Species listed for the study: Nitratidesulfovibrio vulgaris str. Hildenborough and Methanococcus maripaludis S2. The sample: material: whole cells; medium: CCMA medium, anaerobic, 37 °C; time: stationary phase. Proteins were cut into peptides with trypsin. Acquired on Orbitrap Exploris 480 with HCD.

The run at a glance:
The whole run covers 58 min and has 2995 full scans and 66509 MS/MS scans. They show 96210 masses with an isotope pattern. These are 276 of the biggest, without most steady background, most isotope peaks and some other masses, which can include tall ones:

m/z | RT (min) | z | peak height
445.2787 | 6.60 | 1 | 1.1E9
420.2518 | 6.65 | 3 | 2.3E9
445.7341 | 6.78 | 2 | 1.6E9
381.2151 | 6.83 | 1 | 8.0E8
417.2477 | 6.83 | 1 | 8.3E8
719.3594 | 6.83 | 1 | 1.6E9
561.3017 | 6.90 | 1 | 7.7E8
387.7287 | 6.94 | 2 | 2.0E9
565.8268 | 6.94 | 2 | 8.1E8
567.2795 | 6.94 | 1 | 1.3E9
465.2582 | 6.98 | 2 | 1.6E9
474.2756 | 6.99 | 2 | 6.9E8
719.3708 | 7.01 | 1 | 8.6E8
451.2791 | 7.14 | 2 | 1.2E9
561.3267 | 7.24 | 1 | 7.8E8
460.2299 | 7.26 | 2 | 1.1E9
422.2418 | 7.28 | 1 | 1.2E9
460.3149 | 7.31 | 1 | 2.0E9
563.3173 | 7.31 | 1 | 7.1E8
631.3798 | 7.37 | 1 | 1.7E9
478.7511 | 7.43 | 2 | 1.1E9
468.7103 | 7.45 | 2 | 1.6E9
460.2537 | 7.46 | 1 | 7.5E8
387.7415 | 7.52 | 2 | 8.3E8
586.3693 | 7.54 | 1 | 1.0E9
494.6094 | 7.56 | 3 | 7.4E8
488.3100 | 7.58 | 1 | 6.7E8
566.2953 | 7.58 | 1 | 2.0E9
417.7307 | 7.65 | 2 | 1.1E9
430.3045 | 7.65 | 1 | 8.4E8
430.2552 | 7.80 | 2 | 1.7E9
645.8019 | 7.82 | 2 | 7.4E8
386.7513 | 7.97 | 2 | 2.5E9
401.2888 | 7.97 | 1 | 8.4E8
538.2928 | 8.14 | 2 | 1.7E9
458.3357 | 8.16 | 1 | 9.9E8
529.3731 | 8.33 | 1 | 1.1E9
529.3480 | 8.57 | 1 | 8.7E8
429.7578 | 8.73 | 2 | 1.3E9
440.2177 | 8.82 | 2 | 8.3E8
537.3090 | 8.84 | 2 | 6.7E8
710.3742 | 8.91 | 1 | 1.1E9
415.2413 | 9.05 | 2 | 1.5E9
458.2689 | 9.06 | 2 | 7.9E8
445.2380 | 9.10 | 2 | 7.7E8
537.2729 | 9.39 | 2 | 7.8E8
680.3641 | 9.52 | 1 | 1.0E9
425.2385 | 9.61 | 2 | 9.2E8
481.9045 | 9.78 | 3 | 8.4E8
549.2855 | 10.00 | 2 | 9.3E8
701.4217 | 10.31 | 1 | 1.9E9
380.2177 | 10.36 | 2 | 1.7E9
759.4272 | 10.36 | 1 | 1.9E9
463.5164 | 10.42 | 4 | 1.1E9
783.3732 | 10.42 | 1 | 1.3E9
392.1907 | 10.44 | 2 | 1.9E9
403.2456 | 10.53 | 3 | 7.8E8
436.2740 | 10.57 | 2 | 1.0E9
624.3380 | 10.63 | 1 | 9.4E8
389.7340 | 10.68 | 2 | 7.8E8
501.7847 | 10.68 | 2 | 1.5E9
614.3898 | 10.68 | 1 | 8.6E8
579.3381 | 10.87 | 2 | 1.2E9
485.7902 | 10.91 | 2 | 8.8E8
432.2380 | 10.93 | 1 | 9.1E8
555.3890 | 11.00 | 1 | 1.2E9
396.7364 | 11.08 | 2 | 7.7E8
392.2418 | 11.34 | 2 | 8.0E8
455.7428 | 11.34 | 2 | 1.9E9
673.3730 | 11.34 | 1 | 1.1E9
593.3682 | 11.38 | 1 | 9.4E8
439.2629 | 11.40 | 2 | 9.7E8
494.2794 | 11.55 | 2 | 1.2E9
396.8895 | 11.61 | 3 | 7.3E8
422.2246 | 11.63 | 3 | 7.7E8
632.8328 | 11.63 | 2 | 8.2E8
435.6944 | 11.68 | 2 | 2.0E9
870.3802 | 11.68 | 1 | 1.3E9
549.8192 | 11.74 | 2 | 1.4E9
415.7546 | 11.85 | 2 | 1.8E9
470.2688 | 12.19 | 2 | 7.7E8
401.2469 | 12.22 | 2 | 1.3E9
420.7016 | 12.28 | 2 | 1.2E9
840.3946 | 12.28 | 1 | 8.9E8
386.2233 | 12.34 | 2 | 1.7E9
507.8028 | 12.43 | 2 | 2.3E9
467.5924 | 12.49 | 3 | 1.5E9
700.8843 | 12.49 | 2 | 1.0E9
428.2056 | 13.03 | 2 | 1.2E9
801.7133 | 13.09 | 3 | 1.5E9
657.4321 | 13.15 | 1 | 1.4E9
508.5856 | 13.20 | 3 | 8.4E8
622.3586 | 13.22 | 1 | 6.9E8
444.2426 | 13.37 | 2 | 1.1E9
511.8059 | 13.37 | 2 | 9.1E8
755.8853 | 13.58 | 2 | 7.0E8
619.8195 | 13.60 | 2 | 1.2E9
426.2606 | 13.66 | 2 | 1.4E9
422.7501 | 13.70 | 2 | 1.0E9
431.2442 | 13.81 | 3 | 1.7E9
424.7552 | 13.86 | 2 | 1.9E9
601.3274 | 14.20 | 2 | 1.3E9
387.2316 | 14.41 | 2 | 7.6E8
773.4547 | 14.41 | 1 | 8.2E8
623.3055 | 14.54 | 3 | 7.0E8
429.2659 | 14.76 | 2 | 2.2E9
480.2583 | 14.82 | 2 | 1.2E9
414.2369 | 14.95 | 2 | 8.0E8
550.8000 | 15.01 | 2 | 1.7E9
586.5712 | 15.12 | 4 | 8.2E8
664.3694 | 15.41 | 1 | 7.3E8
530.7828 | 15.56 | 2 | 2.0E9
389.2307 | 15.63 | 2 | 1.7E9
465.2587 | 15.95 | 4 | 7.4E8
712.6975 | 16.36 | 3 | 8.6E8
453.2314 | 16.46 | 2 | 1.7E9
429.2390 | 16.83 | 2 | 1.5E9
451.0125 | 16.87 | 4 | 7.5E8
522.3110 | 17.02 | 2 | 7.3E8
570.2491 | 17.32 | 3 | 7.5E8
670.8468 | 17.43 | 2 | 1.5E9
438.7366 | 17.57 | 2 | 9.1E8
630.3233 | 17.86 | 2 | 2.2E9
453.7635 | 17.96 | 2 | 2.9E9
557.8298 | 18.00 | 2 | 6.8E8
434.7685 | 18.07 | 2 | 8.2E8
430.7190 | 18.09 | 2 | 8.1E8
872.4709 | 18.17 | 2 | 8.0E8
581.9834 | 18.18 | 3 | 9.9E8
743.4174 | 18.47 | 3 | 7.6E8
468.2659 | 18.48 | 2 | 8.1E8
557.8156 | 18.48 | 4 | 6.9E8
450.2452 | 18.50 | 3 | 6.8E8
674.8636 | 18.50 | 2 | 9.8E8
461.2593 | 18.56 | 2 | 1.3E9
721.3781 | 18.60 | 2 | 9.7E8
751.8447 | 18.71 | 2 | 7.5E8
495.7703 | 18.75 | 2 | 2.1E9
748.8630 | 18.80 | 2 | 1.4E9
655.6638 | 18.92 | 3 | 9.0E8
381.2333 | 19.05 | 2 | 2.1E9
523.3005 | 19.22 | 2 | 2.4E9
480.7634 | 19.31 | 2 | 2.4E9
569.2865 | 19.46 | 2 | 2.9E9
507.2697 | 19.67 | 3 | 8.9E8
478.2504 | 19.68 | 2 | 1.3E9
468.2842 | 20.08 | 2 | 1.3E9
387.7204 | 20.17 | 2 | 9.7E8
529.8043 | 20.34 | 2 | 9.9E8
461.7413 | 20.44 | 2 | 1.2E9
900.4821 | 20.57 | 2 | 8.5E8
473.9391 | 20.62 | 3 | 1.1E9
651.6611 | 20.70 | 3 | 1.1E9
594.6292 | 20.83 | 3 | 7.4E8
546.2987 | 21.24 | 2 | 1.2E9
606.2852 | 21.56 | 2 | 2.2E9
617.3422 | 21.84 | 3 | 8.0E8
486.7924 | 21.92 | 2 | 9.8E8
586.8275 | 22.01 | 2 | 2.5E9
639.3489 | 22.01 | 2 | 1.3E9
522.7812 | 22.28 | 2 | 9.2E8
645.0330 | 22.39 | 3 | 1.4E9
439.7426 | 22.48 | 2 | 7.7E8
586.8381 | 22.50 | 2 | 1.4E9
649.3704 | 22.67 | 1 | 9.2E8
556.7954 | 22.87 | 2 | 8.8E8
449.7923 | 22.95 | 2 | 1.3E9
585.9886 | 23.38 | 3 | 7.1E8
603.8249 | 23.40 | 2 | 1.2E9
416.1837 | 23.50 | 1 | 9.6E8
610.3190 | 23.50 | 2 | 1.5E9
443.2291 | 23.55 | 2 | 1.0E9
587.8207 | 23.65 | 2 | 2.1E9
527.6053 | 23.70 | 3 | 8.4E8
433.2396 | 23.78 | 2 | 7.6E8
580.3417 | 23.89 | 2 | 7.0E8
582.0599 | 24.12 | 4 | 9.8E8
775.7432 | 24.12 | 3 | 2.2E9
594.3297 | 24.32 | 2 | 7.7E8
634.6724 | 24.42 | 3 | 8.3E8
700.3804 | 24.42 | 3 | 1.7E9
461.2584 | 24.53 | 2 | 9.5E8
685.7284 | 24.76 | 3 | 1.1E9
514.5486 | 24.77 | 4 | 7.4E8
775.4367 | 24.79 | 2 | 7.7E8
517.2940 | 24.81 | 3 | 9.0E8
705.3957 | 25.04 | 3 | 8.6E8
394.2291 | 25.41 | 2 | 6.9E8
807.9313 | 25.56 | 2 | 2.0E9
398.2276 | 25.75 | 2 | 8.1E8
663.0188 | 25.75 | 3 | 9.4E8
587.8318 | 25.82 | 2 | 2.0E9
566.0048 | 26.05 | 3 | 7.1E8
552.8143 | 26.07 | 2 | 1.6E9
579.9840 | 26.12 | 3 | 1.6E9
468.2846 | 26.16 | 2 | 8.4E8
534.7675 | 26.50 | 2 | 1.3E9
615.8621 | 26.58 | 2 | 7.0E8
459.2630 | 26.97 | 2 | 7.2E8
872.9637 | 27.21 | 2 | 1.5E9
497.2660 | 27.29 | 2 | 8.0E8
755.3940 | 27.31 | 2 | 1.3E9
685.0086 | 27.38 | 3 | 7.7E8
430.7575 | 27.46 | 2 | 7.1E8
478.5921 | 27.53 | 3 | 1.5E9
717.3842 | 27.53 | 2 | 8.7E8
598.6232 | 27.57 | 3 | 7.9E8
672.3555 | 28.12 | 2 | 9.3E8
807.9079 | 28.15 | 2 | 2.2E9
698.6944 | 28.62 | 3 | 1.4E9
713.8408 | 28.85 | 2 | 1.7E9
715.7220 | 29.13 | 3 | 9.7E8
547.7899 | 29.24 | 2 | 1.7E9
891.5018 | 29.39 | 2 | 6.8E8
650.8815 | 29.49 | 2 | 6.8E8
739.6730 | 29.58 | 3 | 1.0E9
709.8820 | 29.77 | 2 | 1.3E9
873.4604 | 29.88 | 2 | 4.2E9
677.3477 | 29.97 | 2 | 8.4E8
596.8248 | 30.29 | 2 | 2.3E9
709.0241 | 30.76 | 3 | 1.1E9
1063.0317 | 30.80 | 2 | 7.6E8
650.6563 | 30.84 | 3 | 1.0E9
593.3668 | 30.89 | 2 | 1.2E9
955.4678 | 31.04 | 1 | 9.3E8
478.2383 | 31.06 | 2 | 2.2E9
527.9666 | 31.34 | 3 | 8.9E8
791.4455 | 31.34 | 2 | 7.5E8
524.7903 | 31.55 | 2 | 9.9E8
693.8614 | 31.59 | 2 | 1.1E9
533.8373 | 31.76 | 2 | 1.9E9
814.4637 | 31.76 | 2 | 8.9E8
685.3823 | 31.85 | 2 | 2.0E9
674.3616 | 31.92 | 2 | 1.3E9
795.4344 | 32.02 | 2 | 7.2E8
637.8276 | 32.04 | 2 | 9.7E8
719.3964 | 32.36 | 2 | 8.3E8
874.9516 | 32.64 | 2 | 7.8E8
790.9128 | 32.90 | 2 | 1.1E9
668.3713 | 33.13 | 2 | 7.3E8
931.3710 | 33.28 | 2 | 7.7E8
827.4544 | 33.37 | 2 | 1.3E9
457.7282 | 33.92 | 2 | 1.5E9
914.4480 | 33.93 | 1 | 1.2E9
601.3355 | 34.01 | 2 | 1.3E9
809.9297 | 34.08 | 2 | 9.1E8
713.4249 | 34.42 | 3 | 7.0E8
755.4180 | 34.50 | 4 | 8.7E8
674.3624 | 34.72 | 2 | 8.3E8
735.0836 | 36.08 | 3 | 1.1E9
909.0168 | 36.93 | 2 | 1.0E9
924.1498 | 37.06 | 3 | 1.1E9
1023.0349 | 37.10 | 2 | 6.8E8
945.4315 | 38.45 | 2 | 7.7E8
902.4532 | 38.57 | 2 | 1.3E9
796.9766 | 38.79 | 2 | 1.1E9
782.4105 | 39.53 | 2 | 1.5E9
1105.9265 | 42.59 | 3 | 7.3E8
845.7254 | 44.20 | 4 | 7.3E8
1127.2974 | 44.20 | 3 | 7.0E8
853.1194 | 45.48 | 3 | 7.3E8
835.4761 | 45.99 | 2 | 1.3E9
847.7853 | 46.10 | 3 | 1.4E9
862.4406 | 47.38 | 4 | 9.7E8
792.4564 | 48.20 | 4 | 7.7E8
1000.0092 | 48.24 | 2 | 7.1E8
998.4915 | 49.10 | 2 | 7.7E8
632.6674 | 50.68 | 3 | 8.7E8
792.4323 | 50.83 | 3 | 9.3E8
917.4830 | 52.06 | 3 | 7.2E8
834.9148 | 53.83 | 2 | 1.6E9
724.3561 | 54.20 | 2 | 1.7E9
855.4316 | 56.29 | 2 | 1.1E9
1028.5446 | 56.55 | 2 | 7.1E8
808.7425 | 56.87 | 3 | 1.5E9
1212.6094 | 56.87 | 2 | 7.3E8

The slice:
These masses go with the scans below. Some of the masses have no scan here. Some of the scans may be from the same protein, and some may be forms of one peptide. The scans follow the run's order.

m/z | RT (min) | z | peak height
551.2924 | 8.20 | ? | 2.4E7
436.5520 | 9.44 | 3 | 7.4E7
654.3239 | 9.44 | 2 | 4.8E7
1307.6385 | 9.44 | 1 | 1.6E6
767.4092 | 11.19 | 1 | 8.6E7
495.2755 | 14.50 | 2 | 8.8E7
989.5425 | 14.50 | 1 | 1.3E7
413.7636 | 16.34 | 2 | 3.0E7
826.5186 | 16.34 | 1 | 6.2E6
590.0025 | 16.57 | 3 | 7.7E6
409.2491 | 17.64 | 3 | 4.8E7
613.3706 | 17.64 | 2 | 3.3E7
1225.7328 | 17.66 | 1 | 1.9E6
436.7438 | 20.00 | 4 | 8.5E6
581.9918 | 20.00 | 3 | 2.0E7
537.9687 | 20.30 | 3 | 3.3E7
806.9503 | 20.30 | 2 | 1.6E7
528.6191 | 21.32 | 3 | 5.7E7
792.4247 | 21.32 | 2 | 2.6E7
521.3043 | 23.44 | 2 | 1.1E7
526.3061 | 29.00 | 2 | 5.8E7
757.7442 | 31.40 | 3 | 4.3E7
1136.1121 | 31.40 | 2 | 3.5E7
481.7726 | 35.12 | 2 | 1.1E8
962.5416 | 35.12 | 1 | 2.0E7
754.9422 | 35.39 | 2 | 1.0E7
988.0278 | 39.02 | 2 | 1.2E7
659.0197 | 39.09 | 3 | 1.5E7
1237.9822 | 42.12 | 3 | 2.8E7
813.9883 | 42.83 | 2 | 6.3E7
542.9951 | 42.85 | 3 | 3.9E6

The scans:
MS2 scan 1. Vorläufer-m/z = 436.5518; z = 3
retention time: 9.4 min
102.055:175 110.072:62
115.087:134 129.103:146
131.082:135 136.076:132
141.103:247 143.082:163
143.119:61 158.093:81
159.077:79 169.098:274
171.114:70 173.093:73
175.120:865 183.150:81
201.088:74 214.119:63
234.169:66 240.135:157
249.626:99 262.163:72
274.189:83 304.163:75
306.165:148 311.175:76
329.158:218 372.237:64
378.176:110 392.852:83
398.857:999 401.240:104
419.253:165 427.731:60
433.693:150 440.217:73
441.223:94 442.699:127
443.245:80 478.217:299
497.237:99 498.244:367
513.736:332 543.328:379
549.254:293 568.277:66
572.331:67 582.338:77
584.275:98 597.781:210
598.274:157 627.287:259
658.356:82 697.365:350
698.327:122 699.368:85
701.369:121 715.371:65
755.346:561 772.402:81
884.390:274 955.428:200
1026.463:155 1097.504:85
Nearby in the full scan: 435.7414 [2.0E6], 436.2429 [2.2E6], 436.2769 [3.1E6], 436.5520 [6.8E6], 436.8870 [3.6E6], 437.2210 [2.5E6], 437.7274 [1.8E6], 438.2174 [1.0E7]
Ion assignments: imm. E (102.06); imm. H (110.07); internal AA-CO (115.09); internal PA-CO (141.10); internal AA (143.08); y1-NH3 (158.09); internal PA (169.10); internal AE-CO (173.09); y1 (175.12); a2 (183.15); internal AE (201.09); internal AAA (214.12); internal PAA (240.14); y4++ (249.63); y2 (304.16); internal PAAA (311.18); y7++ (378.18); y12+++ (398.86); y8-H2O++ (433.69); internal PAAAE (440.22); y3 (441.22); y8++ (442.70); y9++ (478.22); internal PAAAEG (497.24); y4 (498.24); y10++ (513.74); y11++ (549.25); y12++ (597.78); y5 (627.29); y6 (698.33); y7 (755.35); y8 (884.39); y9 (955.43); y10 (1026.46); y11 (1097.50)
Peptide matches:
1) IPAAAEGAEGHER [99%]

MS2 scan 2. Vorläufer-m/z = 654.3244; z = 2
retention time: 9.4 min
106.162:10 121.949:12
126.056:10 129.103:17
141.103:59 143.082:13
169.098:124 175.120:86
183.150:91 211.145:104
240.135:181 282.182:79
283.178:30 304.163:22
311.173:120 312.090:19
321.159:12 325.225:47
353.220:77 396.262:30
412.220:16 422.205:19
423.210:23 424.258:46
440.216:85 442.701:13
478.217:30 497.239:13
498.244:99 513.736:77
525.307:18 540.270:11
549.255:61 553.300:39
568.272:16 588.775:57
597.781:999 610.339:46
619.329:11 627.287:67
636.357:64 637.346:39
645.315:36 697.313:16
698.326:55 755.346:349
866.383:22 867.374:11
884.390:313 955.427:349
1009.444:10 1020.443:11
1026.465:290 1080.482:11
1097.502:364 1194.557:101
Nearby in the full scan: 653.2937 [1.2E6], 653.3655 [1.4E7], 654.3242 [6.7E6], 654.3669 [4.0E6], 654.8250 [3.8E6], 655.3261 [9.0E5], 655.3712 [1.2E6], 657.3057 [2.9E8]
Same neutral mass as scan 1, in a different charge state and at about the same time. Shared peaks include that scan's y8++, y9, y9++, y10, y10++, y11, y11++ and y12++.
Ion assignments: internal PA-CO (141.10); internal AA (143.08); internal PA (169.10); y1 (175.12); a2 (183.15); b2 (211.15); internal PAA (240.14); b3 (282.18); y2 (304.16); internal PAAA (311.17); a4 (325.23); b4 (353.22); a5 (396.26); y3-H2O (423.21); b5 (424.26); internal PAAAE (440.22); y8++ (442.70); y9++ (478.22); internal PAAAEG (497.24); y4 (498.24); y10++ (513.74); a6 (525.31); y11++ (549.26); b6 (553.30); y12-H2O++ (588.78); y12++ (597.78); y5 (627.29); parent-H2O++ (645.32); y6 (698.33); y7 (755.35); y8-H2O (866.38); y8 (884.39); y9 (955.43); y10-NH3 (1009.44); y10 (1026.47); y11-NH3 (1080.48); y11 (1097.50); y12 (1194.56)
Peptide matches:
1) IPAAAEGAEGHER [99%]

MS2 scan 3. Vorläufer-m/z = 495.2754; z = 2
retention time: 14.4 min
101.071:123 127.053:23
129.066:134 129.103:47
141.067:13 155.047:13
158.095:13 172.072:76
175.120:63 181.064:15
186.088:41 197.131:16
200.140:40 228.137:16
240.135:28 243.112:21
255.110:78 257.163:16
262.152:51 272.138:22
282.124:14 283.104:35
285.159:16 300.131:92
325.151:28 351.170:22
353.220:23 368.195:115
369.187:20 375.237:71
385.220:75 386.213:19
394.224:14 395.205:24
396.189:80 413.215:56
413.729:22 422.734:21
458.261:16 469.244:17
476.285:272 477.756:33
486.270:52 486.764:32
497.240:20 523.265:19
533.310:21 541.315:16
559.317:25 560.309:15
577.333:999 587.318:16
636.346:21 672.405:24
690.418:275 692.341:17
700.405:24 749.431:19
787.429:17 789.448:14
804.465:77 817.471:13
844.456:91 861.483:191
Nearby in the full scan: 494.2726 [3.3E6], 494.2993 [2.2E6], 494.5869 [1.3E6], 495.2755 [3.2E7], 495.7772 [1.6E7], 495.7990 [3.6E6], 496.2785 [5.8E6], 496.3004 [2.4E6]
Ion assignments: a2 (101.07); b2 (129.07); a3 (158.10); internal GN (172.07); y1 (175.12); b3 (186.09); internal NI-CO (200.14); internal NI (228.14); internal AGN (243.11); y2 (262.15); a4 (272.14); b4-H2O (282.12); b4-NH3 (283.10); internal GNI (285.16); b4 (300.13); y3 (375.24); a5 (385.22); y7-NH3++ (394.22); b5-H2O (395.21); b5-NH3 (396.19); b5 (413.22); y8-NH3++ (422.73); y4 (476.29); parent-H2O++ (486.27); parent-NH3++ (486.76); b6-NH3 (497.24); y5-H2O (559.32); y5-NH3 (560.31); y5 (577.33); y6-H2O (672.41); y6 (690.42); y7-NH3 (787.43); y7 (804.47); y8-NH3 (844.46); y8 (861.48)
Peptide matches:
1) GAGNITTLSR [99%]

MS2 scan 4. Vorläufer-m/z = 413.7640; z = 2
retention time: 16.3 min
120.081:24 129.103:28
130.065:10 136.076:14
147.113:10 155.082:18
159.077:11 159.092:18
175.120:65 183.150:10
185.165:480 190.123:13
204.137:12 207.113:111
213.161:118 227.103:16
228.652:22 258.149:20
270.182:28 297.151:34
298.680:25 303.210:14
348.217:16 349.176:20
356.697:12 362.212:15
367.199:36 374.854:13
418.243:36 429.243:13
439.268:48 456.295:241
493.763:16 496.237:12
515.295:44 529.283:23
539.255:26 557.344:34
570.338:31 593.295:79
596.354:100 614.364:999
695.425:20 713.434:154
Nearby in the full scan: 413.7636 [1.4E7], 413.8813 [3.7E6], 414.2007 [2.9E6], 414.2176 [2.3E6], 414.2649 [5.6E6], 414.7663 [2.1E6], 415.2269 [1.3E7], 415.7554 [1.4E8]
Ion assignments: internal GT (159.08); y1 (175.12); a2 (185.17); b2 (213.16); y4++ (228.65); b3 (270.18); y6-H2O++ (298.68); y7-H2O++ (348.22); y4-NH3 (439.27); y4 (456.30); y5 (557.34); y6-H2O (596.35); y6 (614.36); y7-H2O (695.43); y7 (713.43)
Peptide matches:
1) LVGTPLAR [99%]

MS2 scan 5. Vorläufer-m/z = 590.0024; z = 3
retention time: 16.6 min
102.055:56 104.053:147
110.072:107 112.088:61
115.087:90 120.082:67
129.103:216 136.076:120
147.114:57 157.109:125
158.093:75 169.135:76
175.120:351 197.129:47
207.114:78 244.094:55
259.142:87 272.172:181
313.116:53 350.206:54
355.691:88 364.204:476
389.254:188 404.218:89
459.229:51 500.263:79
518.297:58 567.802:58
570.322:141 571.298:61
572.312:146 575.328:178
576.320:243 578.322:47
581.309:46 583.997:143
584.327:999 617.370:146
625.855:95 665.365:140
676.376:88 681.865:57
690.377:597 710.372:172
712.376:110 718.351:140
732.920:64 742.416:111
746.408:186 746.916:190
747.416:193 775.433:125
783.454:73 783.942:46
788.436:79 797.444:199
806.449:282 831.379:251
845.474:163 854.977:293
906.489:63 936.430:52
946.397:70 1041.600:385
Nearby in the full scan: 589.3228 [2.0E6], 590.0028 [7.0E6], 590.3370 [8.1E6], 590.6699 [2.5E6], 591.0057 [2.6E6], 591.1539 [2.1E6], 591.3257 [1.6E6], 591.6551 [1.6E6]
Ion assignments: imm. E (102.06); imm. R-NH3 (112.09); y1-H2O (157.11); y1-NH3 (158.09); internal PV-CO (169.14); y1 (175.12); internal PV (197.13); y2-NH3 (259.14); b6-NH3++ (355.69); b6++ (364.20); y3 (389.25); b7-NH3++ (404.22); b4 (500.26); y4 (518.30); b10-NH3++ (567.80); b5 (571.30); b10++ (576.32); parent-H2O+++ (584.00); parent-NH3+++ (584.33); y5 (617.37); b11++ (625.86); b12-NH3++ (681.87); b12++ (690.38); b6-NH3 (710.37); y13++ (742.42); y6 (746.41); b13++ (746.92); b13++ 13C (747.42); b14-H2O++ (788.44); b14++ (797.44); y14++ (806.45); y7 (845.47); b8-NH3 (906.49); y9 (1041.60)
Peptide matches:
1) RQSQARPVVEVELTR [99%]

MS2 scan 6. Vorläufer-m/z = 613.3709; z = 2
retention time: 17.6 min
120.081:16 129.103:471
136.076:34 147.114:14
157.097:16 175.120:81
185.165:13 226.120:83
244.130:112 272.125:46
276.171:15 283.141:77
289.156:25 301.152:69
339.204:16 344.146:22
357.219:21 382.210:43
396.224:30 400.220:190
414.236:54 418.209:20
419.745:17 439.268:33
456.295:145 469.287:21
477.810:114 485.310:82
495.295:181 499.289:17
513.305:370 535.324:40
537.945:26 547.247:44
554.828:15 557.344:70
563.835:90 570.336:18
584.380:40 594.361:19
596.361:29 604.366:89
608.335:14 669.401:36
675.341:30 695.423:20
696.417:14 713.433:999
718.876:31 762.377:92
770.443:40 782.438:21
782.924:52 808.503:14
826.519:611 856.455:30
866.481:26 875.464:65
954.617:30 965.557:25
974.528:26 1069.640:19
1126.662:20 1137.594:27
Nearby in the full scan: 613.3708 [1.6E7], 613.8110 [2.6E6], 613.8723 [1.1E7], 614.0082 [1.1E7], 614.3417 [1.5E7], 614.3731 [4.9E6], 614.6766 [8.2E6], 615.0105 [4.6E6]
Against scan 4, this peptide measures about 399.21 Da heavier. Recurring here: scan 4's y1, y4, y5 and y7. Moved by the same mass: that scan's b3 to 669.40 (b7 here).
Ion assignments: a2 (129.10); b2 (157.10); y1 (175.12); a3 (244.13); b3 (272.13); internal GDK (301.15); y7++ (357.22); b4-H2O (382.21); b4 (400.22); internal GDKL (414.24); y4-NH3 (439.27); y4 (456.30); y9++ (477.81); a5 (485.31); b5-H2O (495.30); b5 (513.31); y10++ (535.32); y11-H2O++ (554.83); y5 (557.34); y11++ (563.84); b6-H2O (594.36); parent-H2O++ (604.37); b7 (669.40); y7-H2O (695.42); y7 (713.43); b8 (770.44); y8-H2O (808.50); y8 (826.52); y9 (954.62); y10 (1069.64); y11 (1126.66)
Peptide matches:
1) VGDKLVGTPLAR [99%]
Likely interfering peptide: KFKAEVYVLSKEEGGR [z=3] - b2 (276.17); y4 (418.21); y5 (547.25); y6 (675.34); y7 (762.38); b7 (866.48); y8 (875.46); y9 (974.53); y10 (1137.59)

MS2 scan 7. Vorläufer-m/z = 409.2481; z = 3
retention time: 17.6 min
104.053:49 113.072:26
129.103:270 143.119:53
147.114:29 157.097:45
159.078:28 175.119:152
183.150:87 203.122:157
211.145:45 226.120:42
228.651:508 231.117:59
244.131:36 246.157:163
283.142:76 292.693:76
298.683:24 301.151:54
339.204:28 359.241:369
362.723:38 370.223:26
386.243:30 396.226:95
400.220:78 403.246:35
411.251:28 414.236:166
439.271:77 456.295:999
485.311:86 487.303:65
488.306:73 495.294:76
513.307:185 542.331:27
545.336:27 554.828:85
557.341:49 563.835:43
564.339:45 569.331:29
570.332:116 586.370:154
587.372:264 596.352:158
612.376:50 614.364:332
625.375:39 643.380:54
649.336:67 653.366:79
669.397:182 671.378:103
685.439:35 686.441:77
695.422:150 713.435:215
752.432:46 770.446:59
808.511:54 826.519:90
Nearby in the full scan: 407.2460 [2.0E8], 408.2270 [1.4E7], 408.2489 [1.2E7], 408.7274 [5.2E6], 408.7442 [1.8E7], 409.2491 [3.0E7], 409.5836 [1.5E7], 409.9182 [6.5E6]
Same neutral mass as scan 6, in a different charge state and at about the same time. Recurring here: scan 6's b7, b8, y1, y4, y5, y7, y8 and y11++.
Ion assignments: a2 (129.10); b2 (157.10); internal GT (159.08); y1 (175.12); internal PL-CO (183.15); internal PL (211.15); y4++ (228.65); a3 (244.13); y2 (246.16); y6-H2O++ (298.68); internal GDK (301.15); y3 (359.24); b4 (400.22); parent-H2O+++ (403.25); internal GDKL (414.24); y4-NH3 (439.27); y4 (456.30); a5 (485.31); b5-H2O (495.29); b5 (513.31); y11-H2O++ (554.83); y5 (557.34); y11++ (563.84); y11++ 13C (564.34); y6-H2O (596.35); b6 (612.38); y6 (614.36); b7 (669.40); y7-H2O (695.42); y7 (713.44); b8-H2O (752.43); b8 (770.45); y8-H2O (808.51); y8 (826.52)
Peptide matches:
1) VGDKLVGTPLAR [99%]

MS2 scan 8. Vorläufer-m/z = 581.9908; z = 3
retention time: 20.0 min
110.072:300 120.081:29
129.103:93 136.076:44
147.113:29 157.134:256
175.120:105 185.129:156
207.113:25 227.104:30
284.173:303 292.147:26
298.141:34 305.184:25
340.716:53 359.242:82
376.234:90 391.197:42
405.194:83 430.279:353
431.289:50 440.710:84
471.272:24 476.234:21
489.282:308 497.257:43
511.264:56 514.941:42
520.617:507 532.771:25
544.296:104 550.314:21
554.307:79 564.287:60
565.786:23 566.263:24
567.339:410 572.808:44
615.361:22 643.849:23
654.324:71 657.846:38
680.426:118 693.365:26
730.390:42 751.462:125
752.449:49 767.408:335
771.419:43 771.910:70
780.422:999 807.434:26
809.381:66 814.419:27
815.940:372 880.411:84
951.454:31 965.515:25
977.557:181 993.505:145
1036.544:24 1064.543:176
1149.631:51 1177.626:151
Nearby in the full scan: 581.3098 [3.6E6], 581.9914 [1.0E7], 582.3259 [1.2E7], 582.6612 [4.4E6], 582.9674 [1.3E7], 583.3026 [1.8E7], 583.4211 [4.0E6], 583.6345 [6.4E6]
Ion assignments: imm. H (110.07); a2 (157.13); y1 (175.12); b2 (185.13); internal PE (227.10); y5++ (284.17); internal PEA (298.14); y6++ (340.72); y3 (359.24); y7++ (376.23); y4 (430.28); y9++ (489.28); b9++ (497.26); y14+++ (520.62); b10++ (532.77); y15+++ (544.30); y5-NH3 (550.31); y5 (567.34); b12++ (657.85); y6 (680.43); b13++ (693.37); y7 (751.46); b7 (767.41); y14-H2O++ (771.42); y14-NH3++ (771.91); y14++ (780.42); y15-NH3++ (807.43); y15++ (815.94); a9 (965.52); y9 (977.56); b9 (993.51); a10 (1036.54); b10 (1064.54); a11 (1149.63); b11 (1177.63)
Peptide matches:
1) IAPVRDDPEALHAALR [99%]

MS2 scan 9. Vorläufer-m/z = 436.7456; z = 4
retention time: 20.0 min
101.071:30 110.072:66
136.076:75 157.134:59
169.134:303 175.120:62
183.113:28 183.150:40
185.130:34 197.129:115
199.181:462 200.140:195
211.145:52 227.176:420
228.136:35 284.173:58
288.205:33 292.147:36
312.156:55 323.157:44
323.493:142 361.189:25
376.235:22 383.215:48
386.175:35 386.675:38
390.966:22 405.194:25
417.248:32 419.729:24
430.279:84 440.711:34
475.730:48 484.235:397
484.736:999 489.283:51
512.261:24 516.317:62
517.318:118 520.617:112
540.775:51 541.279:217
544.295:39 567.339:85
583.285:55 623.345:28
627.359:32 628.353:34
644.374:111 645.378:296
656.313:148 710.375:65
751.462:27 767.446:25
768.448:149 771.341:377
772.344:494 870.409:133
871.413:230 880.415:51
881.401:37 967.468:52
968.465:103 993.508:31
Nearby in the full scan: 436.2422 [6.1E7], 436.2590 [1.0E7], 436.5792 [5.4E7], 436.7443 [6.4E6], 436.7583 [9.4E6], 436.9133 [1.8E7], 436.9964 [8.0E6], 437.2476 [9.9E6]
Same neutral mass as scan 8, at another charge and at about the same time. The peaks in common include that scan's y4, y5, y5++, y7, y7++, y9++, y14+++ and y15+++.
Ion assignments: imm. H (110.07); a2 (157.13); y1 (175.12); b2 (185.13); y5++ (284.17); y2 (288.21); y7++ (376.24); y4 (430.28); y9++ (489.28); y14+++ (520.62); y15+++ (544.30); y5 (567.34); y7 (751.46); b9 (993.51)
Peptide matches:
1) IAPVRDDPEALHAALR [90%]
Likely interfering peptide: ILLPVDGSEHAR [z=3] - b2 (227.18); y3 (383.22); y4 (512.26); y6 (656.31); y7 (771.34); y8 (870.41); y9 (967.47)

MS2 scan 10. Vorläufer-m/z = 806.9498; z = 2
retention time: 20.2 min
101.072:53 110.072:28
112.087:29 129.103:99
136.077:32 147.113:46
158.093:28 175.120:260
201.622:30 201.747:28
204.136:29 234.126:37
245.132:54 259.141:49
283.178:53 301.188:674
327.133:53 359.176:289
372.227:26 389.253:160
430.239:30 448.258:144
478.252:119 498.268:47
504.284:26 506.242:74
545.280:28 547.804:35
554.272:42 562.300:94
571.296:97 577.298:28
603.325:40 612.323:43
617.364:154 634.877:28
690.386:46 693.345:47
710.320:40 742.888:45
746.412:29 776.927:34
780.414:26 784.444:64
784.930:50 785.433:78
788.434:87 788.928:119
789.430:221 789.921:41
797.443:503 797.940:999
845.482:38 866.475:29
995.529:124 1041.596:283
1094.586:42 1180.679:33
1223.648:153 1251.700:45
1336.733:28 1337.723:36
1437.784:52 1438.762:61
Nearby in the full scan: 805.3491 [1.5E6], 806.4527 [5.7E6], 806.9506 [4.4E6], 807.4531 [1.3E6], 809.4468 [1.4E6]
Ion assignments: a1 (101.07); imm. R-NH3 (112.09); y1-NH3 (158.09); y1 (175.12); y2-NH3 (259.14); b3-NH3 (327.13); y3-NH3 (372.23); y3 (389.25); b9++ (498.27); b10++ (547.80); b5-NH3 (554.27); b5 (571.30); b11-H2O++ (603.33); b11++ (612.32); y5 (617.36); y11++ (634.88); y12-NH3++ (690.39); y6 (746.41); parent-H2O++ (797.44); parent-NH3++ (797.94); y7 (845.48); b8 (866.48); b9 (995.53); y9 (1041.60); b10 (1094.59); y10-NH3 (1180.68); b11 (1223.65); y11-NH3 (1251.70); b12 (1336.73); b13 (1437.78)
Peptide matches:
1) QSQARPVVEVELTR as its M+1 isotope [99%]

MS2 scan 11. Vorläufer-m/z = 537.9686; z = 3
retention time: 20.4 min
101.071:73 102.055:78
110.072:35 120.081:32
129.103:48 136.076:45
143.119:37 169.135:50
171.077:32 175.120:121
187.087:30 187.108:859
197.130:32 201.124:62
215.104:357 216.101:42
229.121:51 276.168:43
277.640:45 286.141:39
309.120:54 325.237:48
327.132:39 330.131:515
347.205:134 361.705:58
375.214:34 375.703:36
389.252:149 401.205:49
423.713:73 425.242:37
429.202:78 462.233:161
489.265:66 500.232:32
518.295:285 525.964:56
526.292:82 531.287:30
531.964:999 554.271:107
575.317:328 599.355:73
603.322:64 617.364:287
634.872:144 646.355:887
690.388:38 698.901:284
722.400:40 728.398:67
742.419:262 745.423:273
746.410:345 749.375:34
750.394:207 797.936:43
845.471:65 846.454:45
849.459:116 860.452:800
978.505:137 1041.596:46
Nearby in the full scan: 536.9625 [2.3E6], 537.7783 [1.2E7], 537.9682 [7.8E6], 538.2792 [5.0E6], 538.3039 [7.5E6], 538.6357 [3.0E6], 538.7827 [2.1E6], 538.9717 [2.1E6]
Compared with scan 5, this peptide measures about 156.10 Da lighter. Recurring here: that scan's y1, y3, y4, y5, y6, y7, y9 and y13++.
Ion assignments: a1 (101.07); imm. E (102.06); internal PV-CO (169.14); y1 (175.12); internal PV (197.13); internal VE-CO (201.12); b2 (216.10); internal VE (229.12); y2 (276.17); b5-NH3++ (277.64); b3-NH3 (327.13); b7-NH3++ (375.70); y3 (389.25); internal PVVE (425.24); b9-H2O++ (489.27); y4 (518.30); parent-H2O+++ (531.96); b5-NH3 (554.27); y10++ (599.36); b11-H2O++ (603.32); y5 (617.36); y11++ (634.87); y12-NH3++ (690.39); y12++ (698.90); y6-H2O (728.40); y13++ (742.42); y6 (746.41); b7-NH3 (750.39); y7 (845.47); b8-NH3 (849.46); b9-NH3 (978.51); y9 (1041.60)
Peptide matches:
1) QSQARPVVEVELTR [99%]
Likely interfering peptide: DVDVALDTAR [z=2] - b2 (215.10); b3 (330.13); y3 (347.21); b4 (429.20); y4 (462.23); y5 (575.32); y6 (646.36); y7 (745.42); y8 (860.45)

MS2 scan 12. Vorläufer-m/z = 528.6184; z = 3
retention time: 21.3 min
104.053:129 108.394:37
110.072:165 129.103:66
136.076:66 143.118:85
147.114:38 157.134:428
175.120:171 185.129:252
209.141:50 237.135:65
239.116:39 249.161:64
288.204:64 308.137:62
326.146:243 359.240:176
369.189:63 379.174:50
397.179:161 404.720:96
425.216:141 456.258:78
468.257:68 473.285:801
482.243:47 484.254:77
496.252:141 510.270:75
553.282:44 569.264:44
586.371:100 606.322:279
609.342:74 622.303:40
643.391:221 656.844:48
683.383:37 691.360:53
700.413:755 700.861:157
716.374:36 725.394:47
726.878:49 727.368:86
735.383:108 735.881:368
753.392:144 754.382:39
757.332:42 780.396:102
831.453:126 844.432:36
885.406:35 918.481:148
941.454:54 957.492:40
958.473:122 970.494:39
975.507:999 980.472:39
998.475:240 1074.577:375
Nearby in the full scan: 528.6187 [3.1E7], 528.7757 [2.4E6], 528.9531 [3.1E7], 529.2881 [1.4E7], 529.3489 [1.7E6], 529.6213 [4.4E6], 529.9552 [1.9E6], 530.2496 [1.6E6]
Ion assignments: imm. M (104.05); imm. H (110.07); a2 (157.13); y1 (175.12); b2 (185.13); internal HV-CO (209.14); internal HV (237.14); internal TH (239.12); y2 (288.20); internal STH-H2O (308.14); internal STH (326.15); y3 (359.24); internal STHV (425.22); y4-NH3 (456.26); y4 (473.29); b5 (510.27); y5 (586.37); y12++ (606.32); b6 (609.34); y6 (643.39); y13++ (656.84); y7-NH3 (683.38); y14-H2O++ (691.36); y7 (700.41); a8 (725.39); y15-H2O++ (726.88); y15-NH3++ (727.37); b8-H2O (735.38); y15++ (735.88); b8 (753.39); y8 (831.45); y9 (918.48); b10 (941.45); y10-H2O (957.49); y10-NH3 (958.47); y10 (975.51); b11-H2O (980.47); b11 (998.48); y11 (1074.58)
Peptide matches:
1) LASTHVGSMGGINALR [99%]

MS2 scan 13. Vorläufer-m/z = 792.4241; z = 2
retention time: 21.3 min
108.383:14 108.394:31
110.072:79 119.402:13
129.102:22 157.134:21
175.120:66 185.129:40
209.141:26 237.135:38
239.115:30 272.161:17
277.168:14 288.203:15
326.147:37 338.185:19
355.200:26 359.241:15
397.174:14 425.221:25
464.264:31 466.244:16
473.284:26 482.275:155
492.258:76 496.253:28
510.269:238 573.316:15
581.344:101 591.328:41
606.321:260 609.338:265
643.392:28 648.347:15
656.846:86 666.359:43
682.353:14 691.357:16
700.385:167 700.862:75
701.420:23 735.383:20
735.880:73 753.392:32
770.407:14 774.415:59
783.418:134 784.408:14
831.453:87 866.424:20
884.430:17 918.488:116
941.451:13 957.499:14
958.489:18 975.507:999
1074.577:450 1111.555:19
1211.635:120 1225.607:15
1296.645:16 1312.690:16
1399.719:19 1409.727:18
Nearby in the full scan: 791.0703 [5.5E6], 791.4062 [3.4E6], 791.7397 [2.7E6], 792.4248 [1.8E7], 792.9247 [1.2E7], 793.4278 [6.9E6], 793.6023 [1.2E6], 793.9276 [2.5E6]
Same neutral mass as scan 12, in a different charge state and at about the same time. Recurring here: scan 12's y6, y8, y9, y10, y11, y12++, y13++ and y15++.
Ion assignments: imm. H (110.07); a2 (157.13); y1 (175.12); b2 (185.13); internal HV-CO (209.14); internal HV (237.14); internal TH (239.12); b3 (272.16); y2 (288.20); internal STH (326.15); internal THV (338.19); b4-H2O (355.20); y3 (359.24); y4 (473.28); a5 (482.28); b5-H2O (492.26); b5 (510.27); a6 (581.34); b6-H2O (591.33); y12++ (606.32); b6 (609.34); y6 (643.39); b7-H2O (648.35); y13++ (656.85); b7 (666.36); y14-H2O++ (691.36); b8-H2O (735.38); y15++ (735.88); b8 (753.39); parent-H2O++ (783.42); y8 (831.45); b9-H2O (866.42); b9 (884.43); y9 (918.49); b10 (941.45); y10-H2O (957.50); y10-NH3 (958.49); y10 (975.51); y11 (1074.58); b12 (1111.56); y12 (1211.64); b13 (1225.61); b14 (1296.65); y13 (1312.69); y14 (1399.72); b15 (1409.73)
Peptide matches:
1) LASTHVGSMGGINALR [99%]

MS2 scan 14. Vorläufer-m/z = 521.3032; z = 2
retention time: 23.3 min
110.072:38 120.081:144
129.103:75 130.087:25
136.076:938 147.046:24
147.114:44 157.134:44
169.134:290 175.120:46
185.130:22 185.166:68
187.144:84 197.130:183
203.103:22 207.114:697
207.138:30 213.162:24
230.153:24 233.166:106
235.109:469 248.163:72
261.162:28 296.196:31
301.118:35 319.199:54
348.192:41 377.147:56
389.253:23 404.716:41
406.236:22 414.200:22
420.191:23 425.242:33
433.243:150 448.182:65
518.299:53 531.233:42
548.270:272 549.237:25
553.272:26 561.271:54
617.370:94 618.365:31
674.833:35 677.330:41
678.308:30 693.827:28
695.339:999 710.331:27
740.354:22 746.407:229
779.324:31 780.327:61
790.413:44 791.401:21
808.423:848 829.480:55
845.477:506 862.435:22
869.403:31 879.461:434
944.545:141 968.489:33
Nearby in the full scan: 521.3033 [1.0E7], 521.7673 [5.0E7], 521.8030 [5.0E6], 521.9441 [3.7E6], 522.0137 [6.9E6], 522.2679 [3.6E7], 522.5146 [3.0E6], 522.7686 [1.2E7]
Against scan 11, the neutral mass is about 570.29 Da lighter. The peaks in common include that scan's y1, y3, y4, y5, y6 and y7.
Ion assignments: a2 (169.13); y1 (175.12); b2 (197.13); b3 (296.20); y3 (389.25); b4 (425.24); y4 (518.30); y5 (617.37); y6 (746.41); y7 (845.48); y8 (944.55)
Peptide matches:
1) PVVEVELTR [99%]

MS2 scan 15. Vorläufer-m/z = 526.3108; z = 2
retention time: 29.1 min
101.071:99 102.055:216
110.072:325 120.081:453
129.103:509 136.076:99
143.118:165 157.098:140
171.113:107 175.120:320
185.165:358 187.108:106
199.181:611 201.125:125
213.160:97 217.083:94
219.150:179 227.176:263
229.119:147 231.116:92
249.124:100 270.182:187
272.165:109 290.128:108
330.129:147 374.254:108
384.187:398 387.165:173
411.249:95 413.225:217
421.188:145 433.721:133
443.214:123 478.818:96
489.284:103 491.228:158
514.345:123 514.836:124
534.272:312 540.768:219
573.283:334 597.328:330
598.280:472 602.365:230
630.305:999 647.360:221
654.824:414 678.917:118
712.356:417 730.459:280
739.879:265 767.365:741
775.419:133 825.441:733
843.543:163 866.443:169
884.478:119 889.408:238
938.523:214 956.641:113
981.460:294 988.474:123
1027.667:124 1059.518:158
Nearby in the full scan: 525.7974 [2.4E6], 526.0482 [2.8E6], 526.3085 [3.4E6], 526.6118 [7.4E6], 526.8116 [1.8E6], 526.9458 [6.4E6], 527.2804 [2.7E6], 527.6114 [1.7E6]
Ion assignments: imm. H (110.07); y1 (175.12); a2 (199.18); b2 (227.18); y3 (411.25); y6++ (413.23); y4 (597.33); y5 (712.36); y6 (825.44); y7 (938.52)
Peptide matches:
1) ILLDWHVR [99%]
Likely interfering peptide: VIGTDEETDLALLKIDAKR [z=4] - b2 (213.16); b3 (270.18); y3 (374.25); y4 (489.28); y5 (602.37); y6 (730.46); y7 (843.54); y9 (1027.67)

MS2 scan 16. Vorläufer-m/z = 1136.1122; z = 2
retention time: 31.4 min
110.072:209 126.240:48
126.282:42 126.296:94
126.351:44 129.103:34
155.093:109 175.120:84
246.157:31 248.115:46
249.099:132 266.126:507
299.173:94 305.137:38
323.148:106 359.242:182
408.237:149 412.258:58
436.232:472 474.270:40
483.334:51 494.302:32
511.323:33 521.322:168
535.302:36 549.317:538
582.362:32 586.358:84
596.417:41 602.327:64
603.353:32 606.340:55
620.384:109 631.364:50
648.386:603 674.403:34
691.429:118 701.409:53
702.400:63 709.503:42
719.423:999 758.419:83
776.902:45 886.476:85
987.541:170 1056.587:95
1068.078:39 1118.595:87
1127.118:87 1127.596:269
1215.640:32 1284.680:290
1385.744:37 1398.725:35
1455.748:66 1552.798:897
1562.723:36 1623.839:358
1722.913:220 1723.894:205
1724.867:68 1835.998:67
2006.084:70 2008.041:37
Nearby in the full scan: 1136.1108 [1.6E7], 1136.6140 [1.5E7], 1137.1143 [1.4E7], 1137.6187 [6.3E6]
Ion assignments: imm. H (110.07); y1 (175.12); y2 (246.16); b2-H2O (248.12); b2-NH3 (249.10); b2 (266.13); internal QGL (299.17); b3-H2O (305.14); b3 (323.15); y3 (359.24); a4 (408.24); internal QGLI (412.26); b4 (436.23); y4 (474.27); a5 (521.32); b5 (549.32); y5 (602.33); b6-NH3 (631.36); b6 (648.39); a7 (691.43); b7-H2O (701.41); b7-NH3 (702.40); b7 (719.42); y7 (758.42); y15++ (776.90); y8 (886.48); b10 (987.54); y10 (1056.59); parent-NH3++ (1127.60); b12 (1215.64); y12 (1284.68); b14 (1385.74); y13 (1398.73); y14 (1455.75); y15 (1552.80); y16 (1623.84); y17 (1722.91); y18 (1836.00); y20 (2006.08); b20-H2O (2008.04)
Peptide matches:
1) HQGLIVAPGNPMGIQGVQDLAR [99%]
Likely interfering peptide: KAAVILISDGEANVGMDPVTAAK [z=2] - b5 (483.33); y6 (586.36); b6 (596.42); b7 (709.50)

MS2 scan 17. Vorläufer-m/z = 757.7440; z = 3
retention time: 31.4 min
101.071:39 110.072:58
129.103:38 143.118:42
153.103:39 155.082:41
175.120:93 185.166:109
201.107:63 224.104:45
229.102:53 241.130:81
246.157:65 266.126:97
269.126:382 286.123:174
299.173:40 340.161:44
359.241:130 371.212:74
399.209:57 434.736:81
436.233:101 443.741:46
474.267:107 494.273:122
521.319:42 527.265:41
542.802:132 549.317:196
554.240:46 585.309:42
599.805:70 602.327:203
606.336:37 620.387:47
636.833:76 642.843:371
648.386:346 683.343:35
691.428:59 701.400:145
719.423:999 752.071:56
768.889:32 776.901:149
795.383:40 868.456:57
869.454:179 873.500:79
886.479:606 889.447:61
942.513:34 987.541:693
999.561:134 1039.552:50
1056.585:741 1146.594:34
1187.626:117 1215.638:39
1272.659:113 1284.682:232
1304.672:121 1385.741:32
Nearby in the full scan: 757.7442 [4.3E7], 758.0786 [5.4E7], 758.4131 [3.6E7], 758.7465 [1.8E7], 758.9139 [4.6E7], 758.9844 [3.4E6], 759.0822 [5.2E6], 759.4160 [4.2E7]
Same neutral mass as scan 16, at another charge and at about the same time. Shared peaks include that scan's y2, y3, y4, y5, y8, y10, y12 and y15++.
Ion assignments: imm. Q (101.07); imm. H (110.07); internal PG (155.08); y1 (175.12); internal PM-CO (201.11); internal PM (229.10); y2 (246.16); b2 (266.13); internal PGN (269.13); internal PMG (286.12); internal QGL (299.17); internal APGN (340.16); y3 (359.24); internal PMGI (399.21); y8-H2O++ (434.74); b4 (436.23); y8++ (443.74); y4 (474.27); b10++ (494.27); a5 (521.32); internal PMGIQ (527.27); b11++ (542.80); b5 (549.32); internal PGNPMG (554.24); b12-NH3++ (599.81); y5 (602.33); a6 (620.39); b13++ (636.83); y12++ (642.84); b6 (648.39); a7 (691.43); y6 (701.40); b7 (719.42); parent-NH3+++ (752.07); y15++ (776.90); y8-NH3 (869.45); b9 (873.50); y8 (886.48); b10 (987.54); y9 (999.56); y10-NH3 (1039.55); y10 (1056.59); y11 (1187.63); b12 (1215.64); b13 (1272.66); y12 (1284.68); b14 (1385.74)
Peptide matches:
1) HQGLIVAPGNPMGIQGVQDLAR [99%]

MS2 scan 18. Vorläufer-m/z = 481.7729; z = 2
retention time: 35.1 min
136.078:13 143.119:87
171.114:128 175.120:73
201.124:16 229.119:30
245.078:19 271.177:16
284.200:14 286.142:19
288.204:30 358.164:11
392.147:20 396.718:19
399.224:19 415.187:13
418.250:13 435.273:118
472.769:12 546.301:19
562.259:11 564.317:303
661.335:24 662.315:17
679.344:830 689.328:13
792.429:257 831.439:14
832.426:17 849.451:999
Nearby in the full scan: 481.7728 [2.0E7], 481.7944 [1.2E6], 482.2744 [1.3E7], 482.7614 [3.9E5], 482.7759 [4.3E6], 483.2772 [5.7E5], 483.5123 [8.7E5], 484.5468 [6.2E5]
Ion assignments: a2 (143.12); b2 (171.11); y1 (175.12); internal ID-CO (201.12); internal ID (229.12); internal DE (245.08); y2-NH3 (271.18); b3 (284.20); internal GID (286.14); y2 (288.20); internal IDE (358.16); internal DEF (392.15); y6++ (396.72); b4 (399.22); internal GIDE (415.19); y3-NH3 (418.25); y3 (435.27); parent-H2O++ (472.77); y4-H2O (546.30); y4 (564.32); y5-H2O (661.34); y5-NH3 (662.32); y5 (679.34); y6 (792.43); y7-H2O (831.44); y7-NH3 (832.43); y7 (849.45)
Peptide matches:
1) LGIDEFLR [99%]

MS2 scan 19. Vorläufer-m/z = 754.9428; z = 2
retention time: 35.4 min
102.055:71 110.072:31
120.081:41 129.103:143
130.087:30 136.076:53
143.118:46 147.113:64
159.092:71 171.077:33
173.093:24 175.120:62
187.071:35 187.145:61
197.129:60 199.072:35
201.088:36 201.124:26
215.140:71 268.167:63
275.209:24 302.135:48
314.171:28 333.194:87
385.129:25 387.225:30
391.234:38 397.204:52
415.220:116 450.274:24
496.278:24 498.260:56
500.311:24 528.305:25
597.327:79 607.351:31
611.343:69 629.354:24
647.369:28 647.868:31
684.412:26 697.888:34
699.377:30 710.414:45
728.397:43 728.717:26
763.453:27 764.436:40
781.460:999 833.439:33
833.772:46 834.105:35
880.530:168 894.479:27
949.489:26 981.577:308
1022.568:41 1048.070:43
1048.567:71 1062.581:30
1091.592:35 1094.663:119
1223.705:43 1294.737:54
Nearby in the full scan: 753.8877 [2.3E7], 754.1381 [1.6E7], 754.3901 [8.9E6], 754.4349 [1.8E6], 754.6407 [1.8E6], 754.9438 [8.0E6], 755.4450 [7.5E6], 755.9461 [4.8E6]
Ion assignments: imm. E (102.06); internal TA (173.09); y1 (175.12); a2 (187.15); b2-H2O (197.13); internal AE (201.09); internal TV (201.12); b2 (215.14); b3-H2O (268.17); internal TAE (302.14); internal AEL (314.17); a4 (387.23); y7++ (391.23); b4 (415.22); a5 (500.31); b5 (528.31); internal PPALLD (607.35); b6-H2O (611.34); b6 (629.35); y6 (684.41); b7-H2O (710.41); y7-H2O (763.45); y7-NH3 (764.44); y7 (781.46); y8 (880.53); y9 (981.58); y10 (1094.66); y11 (1223.71); y12 (1294.74)
Peptide matches:
1) LTAELTVPPALLDR [99%]

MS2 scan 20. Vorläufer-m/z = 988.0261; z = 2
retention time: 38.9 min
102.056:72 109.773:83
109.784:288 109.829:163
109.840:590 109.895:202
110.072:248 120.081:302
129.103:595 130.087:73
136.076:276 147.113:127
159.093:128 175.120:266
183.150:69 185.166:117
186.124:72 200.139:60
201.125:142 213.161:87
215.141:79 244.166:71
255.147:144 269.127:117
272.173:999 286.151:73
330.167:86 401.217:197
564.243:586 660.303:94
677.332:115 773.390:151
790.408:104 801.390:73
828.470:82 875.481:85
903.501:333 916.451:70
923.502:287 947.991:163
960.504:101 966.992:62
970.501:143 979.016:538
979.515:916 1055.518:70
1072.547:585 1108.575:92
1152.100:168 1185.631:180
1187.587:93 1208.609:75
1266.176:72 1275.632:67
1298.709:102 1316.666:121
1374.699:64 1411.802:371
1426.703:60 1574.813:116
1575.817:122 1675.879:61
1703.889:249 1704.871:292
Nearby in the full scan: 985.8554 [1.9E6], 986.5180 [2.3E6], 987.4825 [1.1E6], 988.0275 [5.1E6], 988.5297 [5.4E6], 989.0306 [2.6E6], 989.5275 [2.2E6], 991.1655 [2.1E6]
Ion assignments: a1 (102.06); imm. F (120.08); imm. Y (136.08); y1 (175.12); y2-NH3 (255.15); b2-NH3 (269.13); y2 (272.17); b2 (286.15); y3 (401.22); b4 (564.24); b5-NH3 (660.30); b5 (677.33); b6-NH3 (773.39); b6 (790.41); b7 (903.50); y15++ (923.50); parent-H2O++ (979.02); parent-NH3++ (979.52); y9-NH3 (1055.52); y9 (1072.55); b10 (1185.63); y11 (1298.71); y12 (1411.80); b13 (1574.81); b13 13C (1575.82); a14 (1675.88); b14 (1703.89)
Peptide matches:
1) ERYDLLIPNAFLEEPR [99%]

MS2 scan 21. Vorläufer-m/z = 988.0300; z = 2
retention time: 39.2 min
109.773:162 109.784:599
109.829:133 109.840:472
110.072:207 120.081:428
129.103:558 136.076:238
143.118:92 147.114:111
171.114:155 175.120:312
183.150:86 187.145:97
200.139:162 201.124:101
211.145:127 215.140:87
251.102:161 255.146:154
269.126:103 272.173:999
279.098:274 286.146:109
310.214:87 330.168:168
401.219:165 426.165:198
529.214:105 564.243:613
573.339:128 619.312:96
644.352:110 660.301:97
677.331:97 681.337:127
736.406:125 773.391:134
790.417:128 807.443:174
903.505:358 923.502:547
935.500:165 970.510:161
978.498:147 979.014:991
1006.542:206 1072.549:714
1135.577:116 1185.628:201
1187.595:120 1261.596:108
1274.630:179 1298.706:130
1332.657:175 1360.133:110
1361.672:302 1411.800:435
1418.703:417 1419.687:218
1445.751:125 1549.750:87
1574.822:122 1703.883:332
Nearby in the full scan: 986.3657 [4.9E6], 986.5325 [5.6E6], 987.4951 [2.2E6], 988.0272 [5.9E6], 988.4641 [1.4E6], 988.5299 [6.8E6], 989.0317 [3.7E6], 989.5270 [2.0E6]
The same precursor as scan 20 and at about the same time. Shared peaks include scan 20's b14, y1, y2, y3, y9, y11, y12 and y15++.
Ion assignments: imm. F (120.08); imm. Y (136.08); y1 (175.12); internal IP-CO (183.15); internal IP (211.15); internal YD-CO (251.10); y2-NH3 (255.15); b2-NH3 (269.13); y2 (272.17); internal YD (279.10); b2 (286.15); y3 (401.22); b4 (564.24); b5-NH3 (660.30); b5 (677.33); b6-NH3 (773.39); b6 (790.42); b7 (903.51); y15++ (923.50); parent-H2O++ (979.01); y9 (1072.55); b10 (1185.63); y11 (1298.71); y12 (1411.80); b12 (1445.75); b13 (1574.82); b14 (1703.88)
Peptide matches:
1) ERYDLLIPNAFLEEPR [99%]

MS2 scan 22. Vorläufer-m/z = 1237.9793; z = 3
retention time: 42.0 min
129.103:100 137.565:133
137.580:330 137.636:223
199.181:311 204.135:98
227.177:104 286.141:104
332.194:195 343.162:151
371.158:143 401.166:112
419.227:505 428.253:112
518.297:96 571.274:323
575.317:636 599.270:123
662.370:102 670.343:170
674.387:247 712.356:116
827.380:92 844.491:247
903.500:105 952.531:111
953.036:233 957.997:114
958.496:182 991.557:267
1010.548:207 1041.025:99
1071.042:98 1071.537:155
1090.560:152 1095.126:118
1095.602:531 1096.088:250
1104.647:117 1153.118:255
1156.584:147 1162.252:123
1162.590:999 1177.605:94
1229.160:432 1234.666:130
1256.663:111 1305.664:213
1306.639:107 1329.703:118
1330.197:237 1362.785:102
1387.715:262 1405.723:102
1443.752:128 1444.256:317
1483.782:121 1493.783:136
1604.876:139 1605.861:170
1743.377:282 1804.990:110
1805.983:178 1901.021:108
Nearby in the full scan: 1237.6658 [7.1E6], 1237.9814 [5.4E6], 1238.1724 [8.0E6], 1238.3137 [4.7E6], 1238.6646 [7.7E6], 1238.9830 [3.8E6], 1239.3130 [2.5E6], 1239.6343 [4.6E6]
Ion assignments: a2 (199.18); b2 (227.18); internal GQ[Deamidated]V (286.14); internal PTGD (371.16); internal SQVL (428.25); internal PTGDEV (599.27); y6 (662.37); y19++ (958.50); y21++ (1071.54); y10 (1090.56); y33+++ (1162.59); y11 (1177.61); y24++ (1256.66); y12 (1306.64); y25++ (1330.20); y26++ (1387.72); y13 (1405.72); y27++ (1444.26); y28++ (1493.78); y33++ (1743.38)
Peptide matches:
1) IIPTGDEVLDFTLRPEPGAGQ[Deamidated]VVESNSQVLATMAR [35%]
2) other [65%]

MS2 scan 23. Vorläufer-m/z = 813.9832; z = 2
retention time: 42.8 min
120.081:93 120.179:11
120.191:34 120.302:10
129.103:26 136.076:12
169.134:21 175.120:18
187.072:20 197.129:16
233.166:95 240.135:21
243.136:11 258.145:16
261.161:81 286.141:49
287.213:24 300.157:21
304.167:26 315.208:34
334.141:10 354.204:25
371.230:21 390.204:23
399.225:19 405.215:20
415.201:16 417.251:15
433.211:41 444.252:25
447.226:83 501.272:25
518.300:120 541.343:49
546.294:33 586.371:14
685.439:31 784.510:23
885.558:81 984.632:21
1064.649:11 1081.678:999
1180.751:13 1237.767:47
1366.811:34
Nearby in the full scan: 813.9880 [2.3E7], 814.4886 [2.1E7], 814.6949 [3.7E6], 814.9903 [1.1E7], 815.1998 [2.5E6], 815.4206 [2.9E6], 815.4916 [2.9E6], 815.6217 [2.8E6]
Ion assignments: imm. F (120.08); internal VP-CO (169.13); y1 (175.12); internal EG (187.07); internal VP (197.13); a2 (233.17); internal LE (243.14); b2 (261.16); internal EGV (286.14); internal LEG (300.16); b3 (390.20); internal LEGV (399.23); b4 (447.23); a5 (518.30); y10++ (541.34); b5 (546.29); y5 (586.37); y6 (685.44); y7 (784.51); y8 (885.56); y9 (984.63); y10-NH3 (1064.65); y10 (1081.68); y11 (1180.75); y12 (1237.77); y13 (1366.81)
Peptide matches:
1) FLEGVPVTVVNLAIR [99%]

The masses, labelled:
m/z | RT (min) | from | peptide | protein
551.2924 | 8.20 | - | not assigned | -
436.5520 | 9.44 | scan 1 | IPAAAEGAEGHER | moeA
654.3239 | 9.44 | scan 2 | IPAAAEGAEGHER | moeA
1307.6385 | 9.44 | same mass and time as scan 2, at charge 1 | IPAAAEGAEGHER | moeA
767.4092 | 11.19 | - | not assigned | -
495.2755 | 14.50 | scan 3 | GAGNITTLSR | moeA
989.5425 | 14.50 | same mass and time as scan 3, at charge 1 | GAGNITTLSR | moeA
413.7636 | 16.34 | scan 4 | LVGTPLAR | moeA
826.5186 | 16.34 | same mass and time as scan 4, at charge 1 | LVGTPLAR | moeA
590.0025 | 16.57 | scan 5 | RQSQARPVVEVELTR | moeA
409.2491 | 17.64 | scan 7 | VGDKLVGTPLAR | moeA
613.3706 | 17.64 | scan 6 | VGDKLVGTPLAR | moeA
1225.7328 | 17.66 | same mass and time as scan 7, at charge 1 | VGDKLVGTPLAR | moeA
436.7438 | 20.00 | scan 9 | IAPVRDDPEALHAALR | moeA
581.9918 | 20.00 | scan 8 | IAPVRDDPEALHAALR | moeA
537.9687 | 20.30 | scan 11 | QSQARPVVEVELTR | moeA
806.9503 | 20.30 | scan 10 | QSQARPVVEVELTR as its M+1 isotope | moeA
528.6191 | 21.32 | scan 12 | LASTHVGSMGGINALR | moeA
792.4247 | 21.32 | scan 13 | LASTHVGSMGGINALR | moeA
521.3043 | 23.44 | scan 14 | PVVEVELTR | moeA
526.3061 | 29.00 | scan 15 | ILLDWHVR | moeA
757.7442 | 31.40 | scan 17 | HQGLIVAPGNPMGIQGVQDLAR | moeA
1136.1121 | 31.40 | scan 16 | HQGLIVAPGNPMGIQGVQDLAR | moeA
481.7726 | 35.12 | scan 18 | LGIDEFLR | moeA
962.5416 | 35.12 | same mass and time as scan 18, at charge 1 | LGIDEFLR | moeA
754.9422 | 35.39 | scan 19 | LTAELTVPPALLDR | moeA
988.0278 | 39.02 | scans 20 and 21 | ERYDLLIPNAFLEEPR | moeA
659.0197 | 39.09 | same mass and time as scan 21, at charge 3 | ERYDLLIPNAFLEEPR | moeA
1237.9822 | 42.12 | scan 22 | IIPTGDEVLDFTLRPEPGAGQ[Deamidated]VVESNSQVLATMAR (only a guess) | moeA, if the peptide is right
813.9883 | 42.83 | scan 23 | FLEGVPVTVVNLAIR | moeA
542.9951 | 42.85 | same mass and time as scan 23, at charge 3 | FLEGVPVTVVNLAIR | moeA

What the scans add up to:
- Scans 1, 2, 3, 4, 5, 6, 7, 8, 9, 10, 11, 12, 13, 14, 15, 16, 17, 18, 19, 20, 21 and 23: 15 peptides of Molybdopterin molybdenumtransferase (moeA, Q726W6, Nitratidesulfovibrio vulgaris). These scans cover residues 223-238, 323-337, 343-350, 356-377, 384-410, 438-453, 480-516, 532-539 and 593-608 of its 650 residues. Scan 22 may belong here too.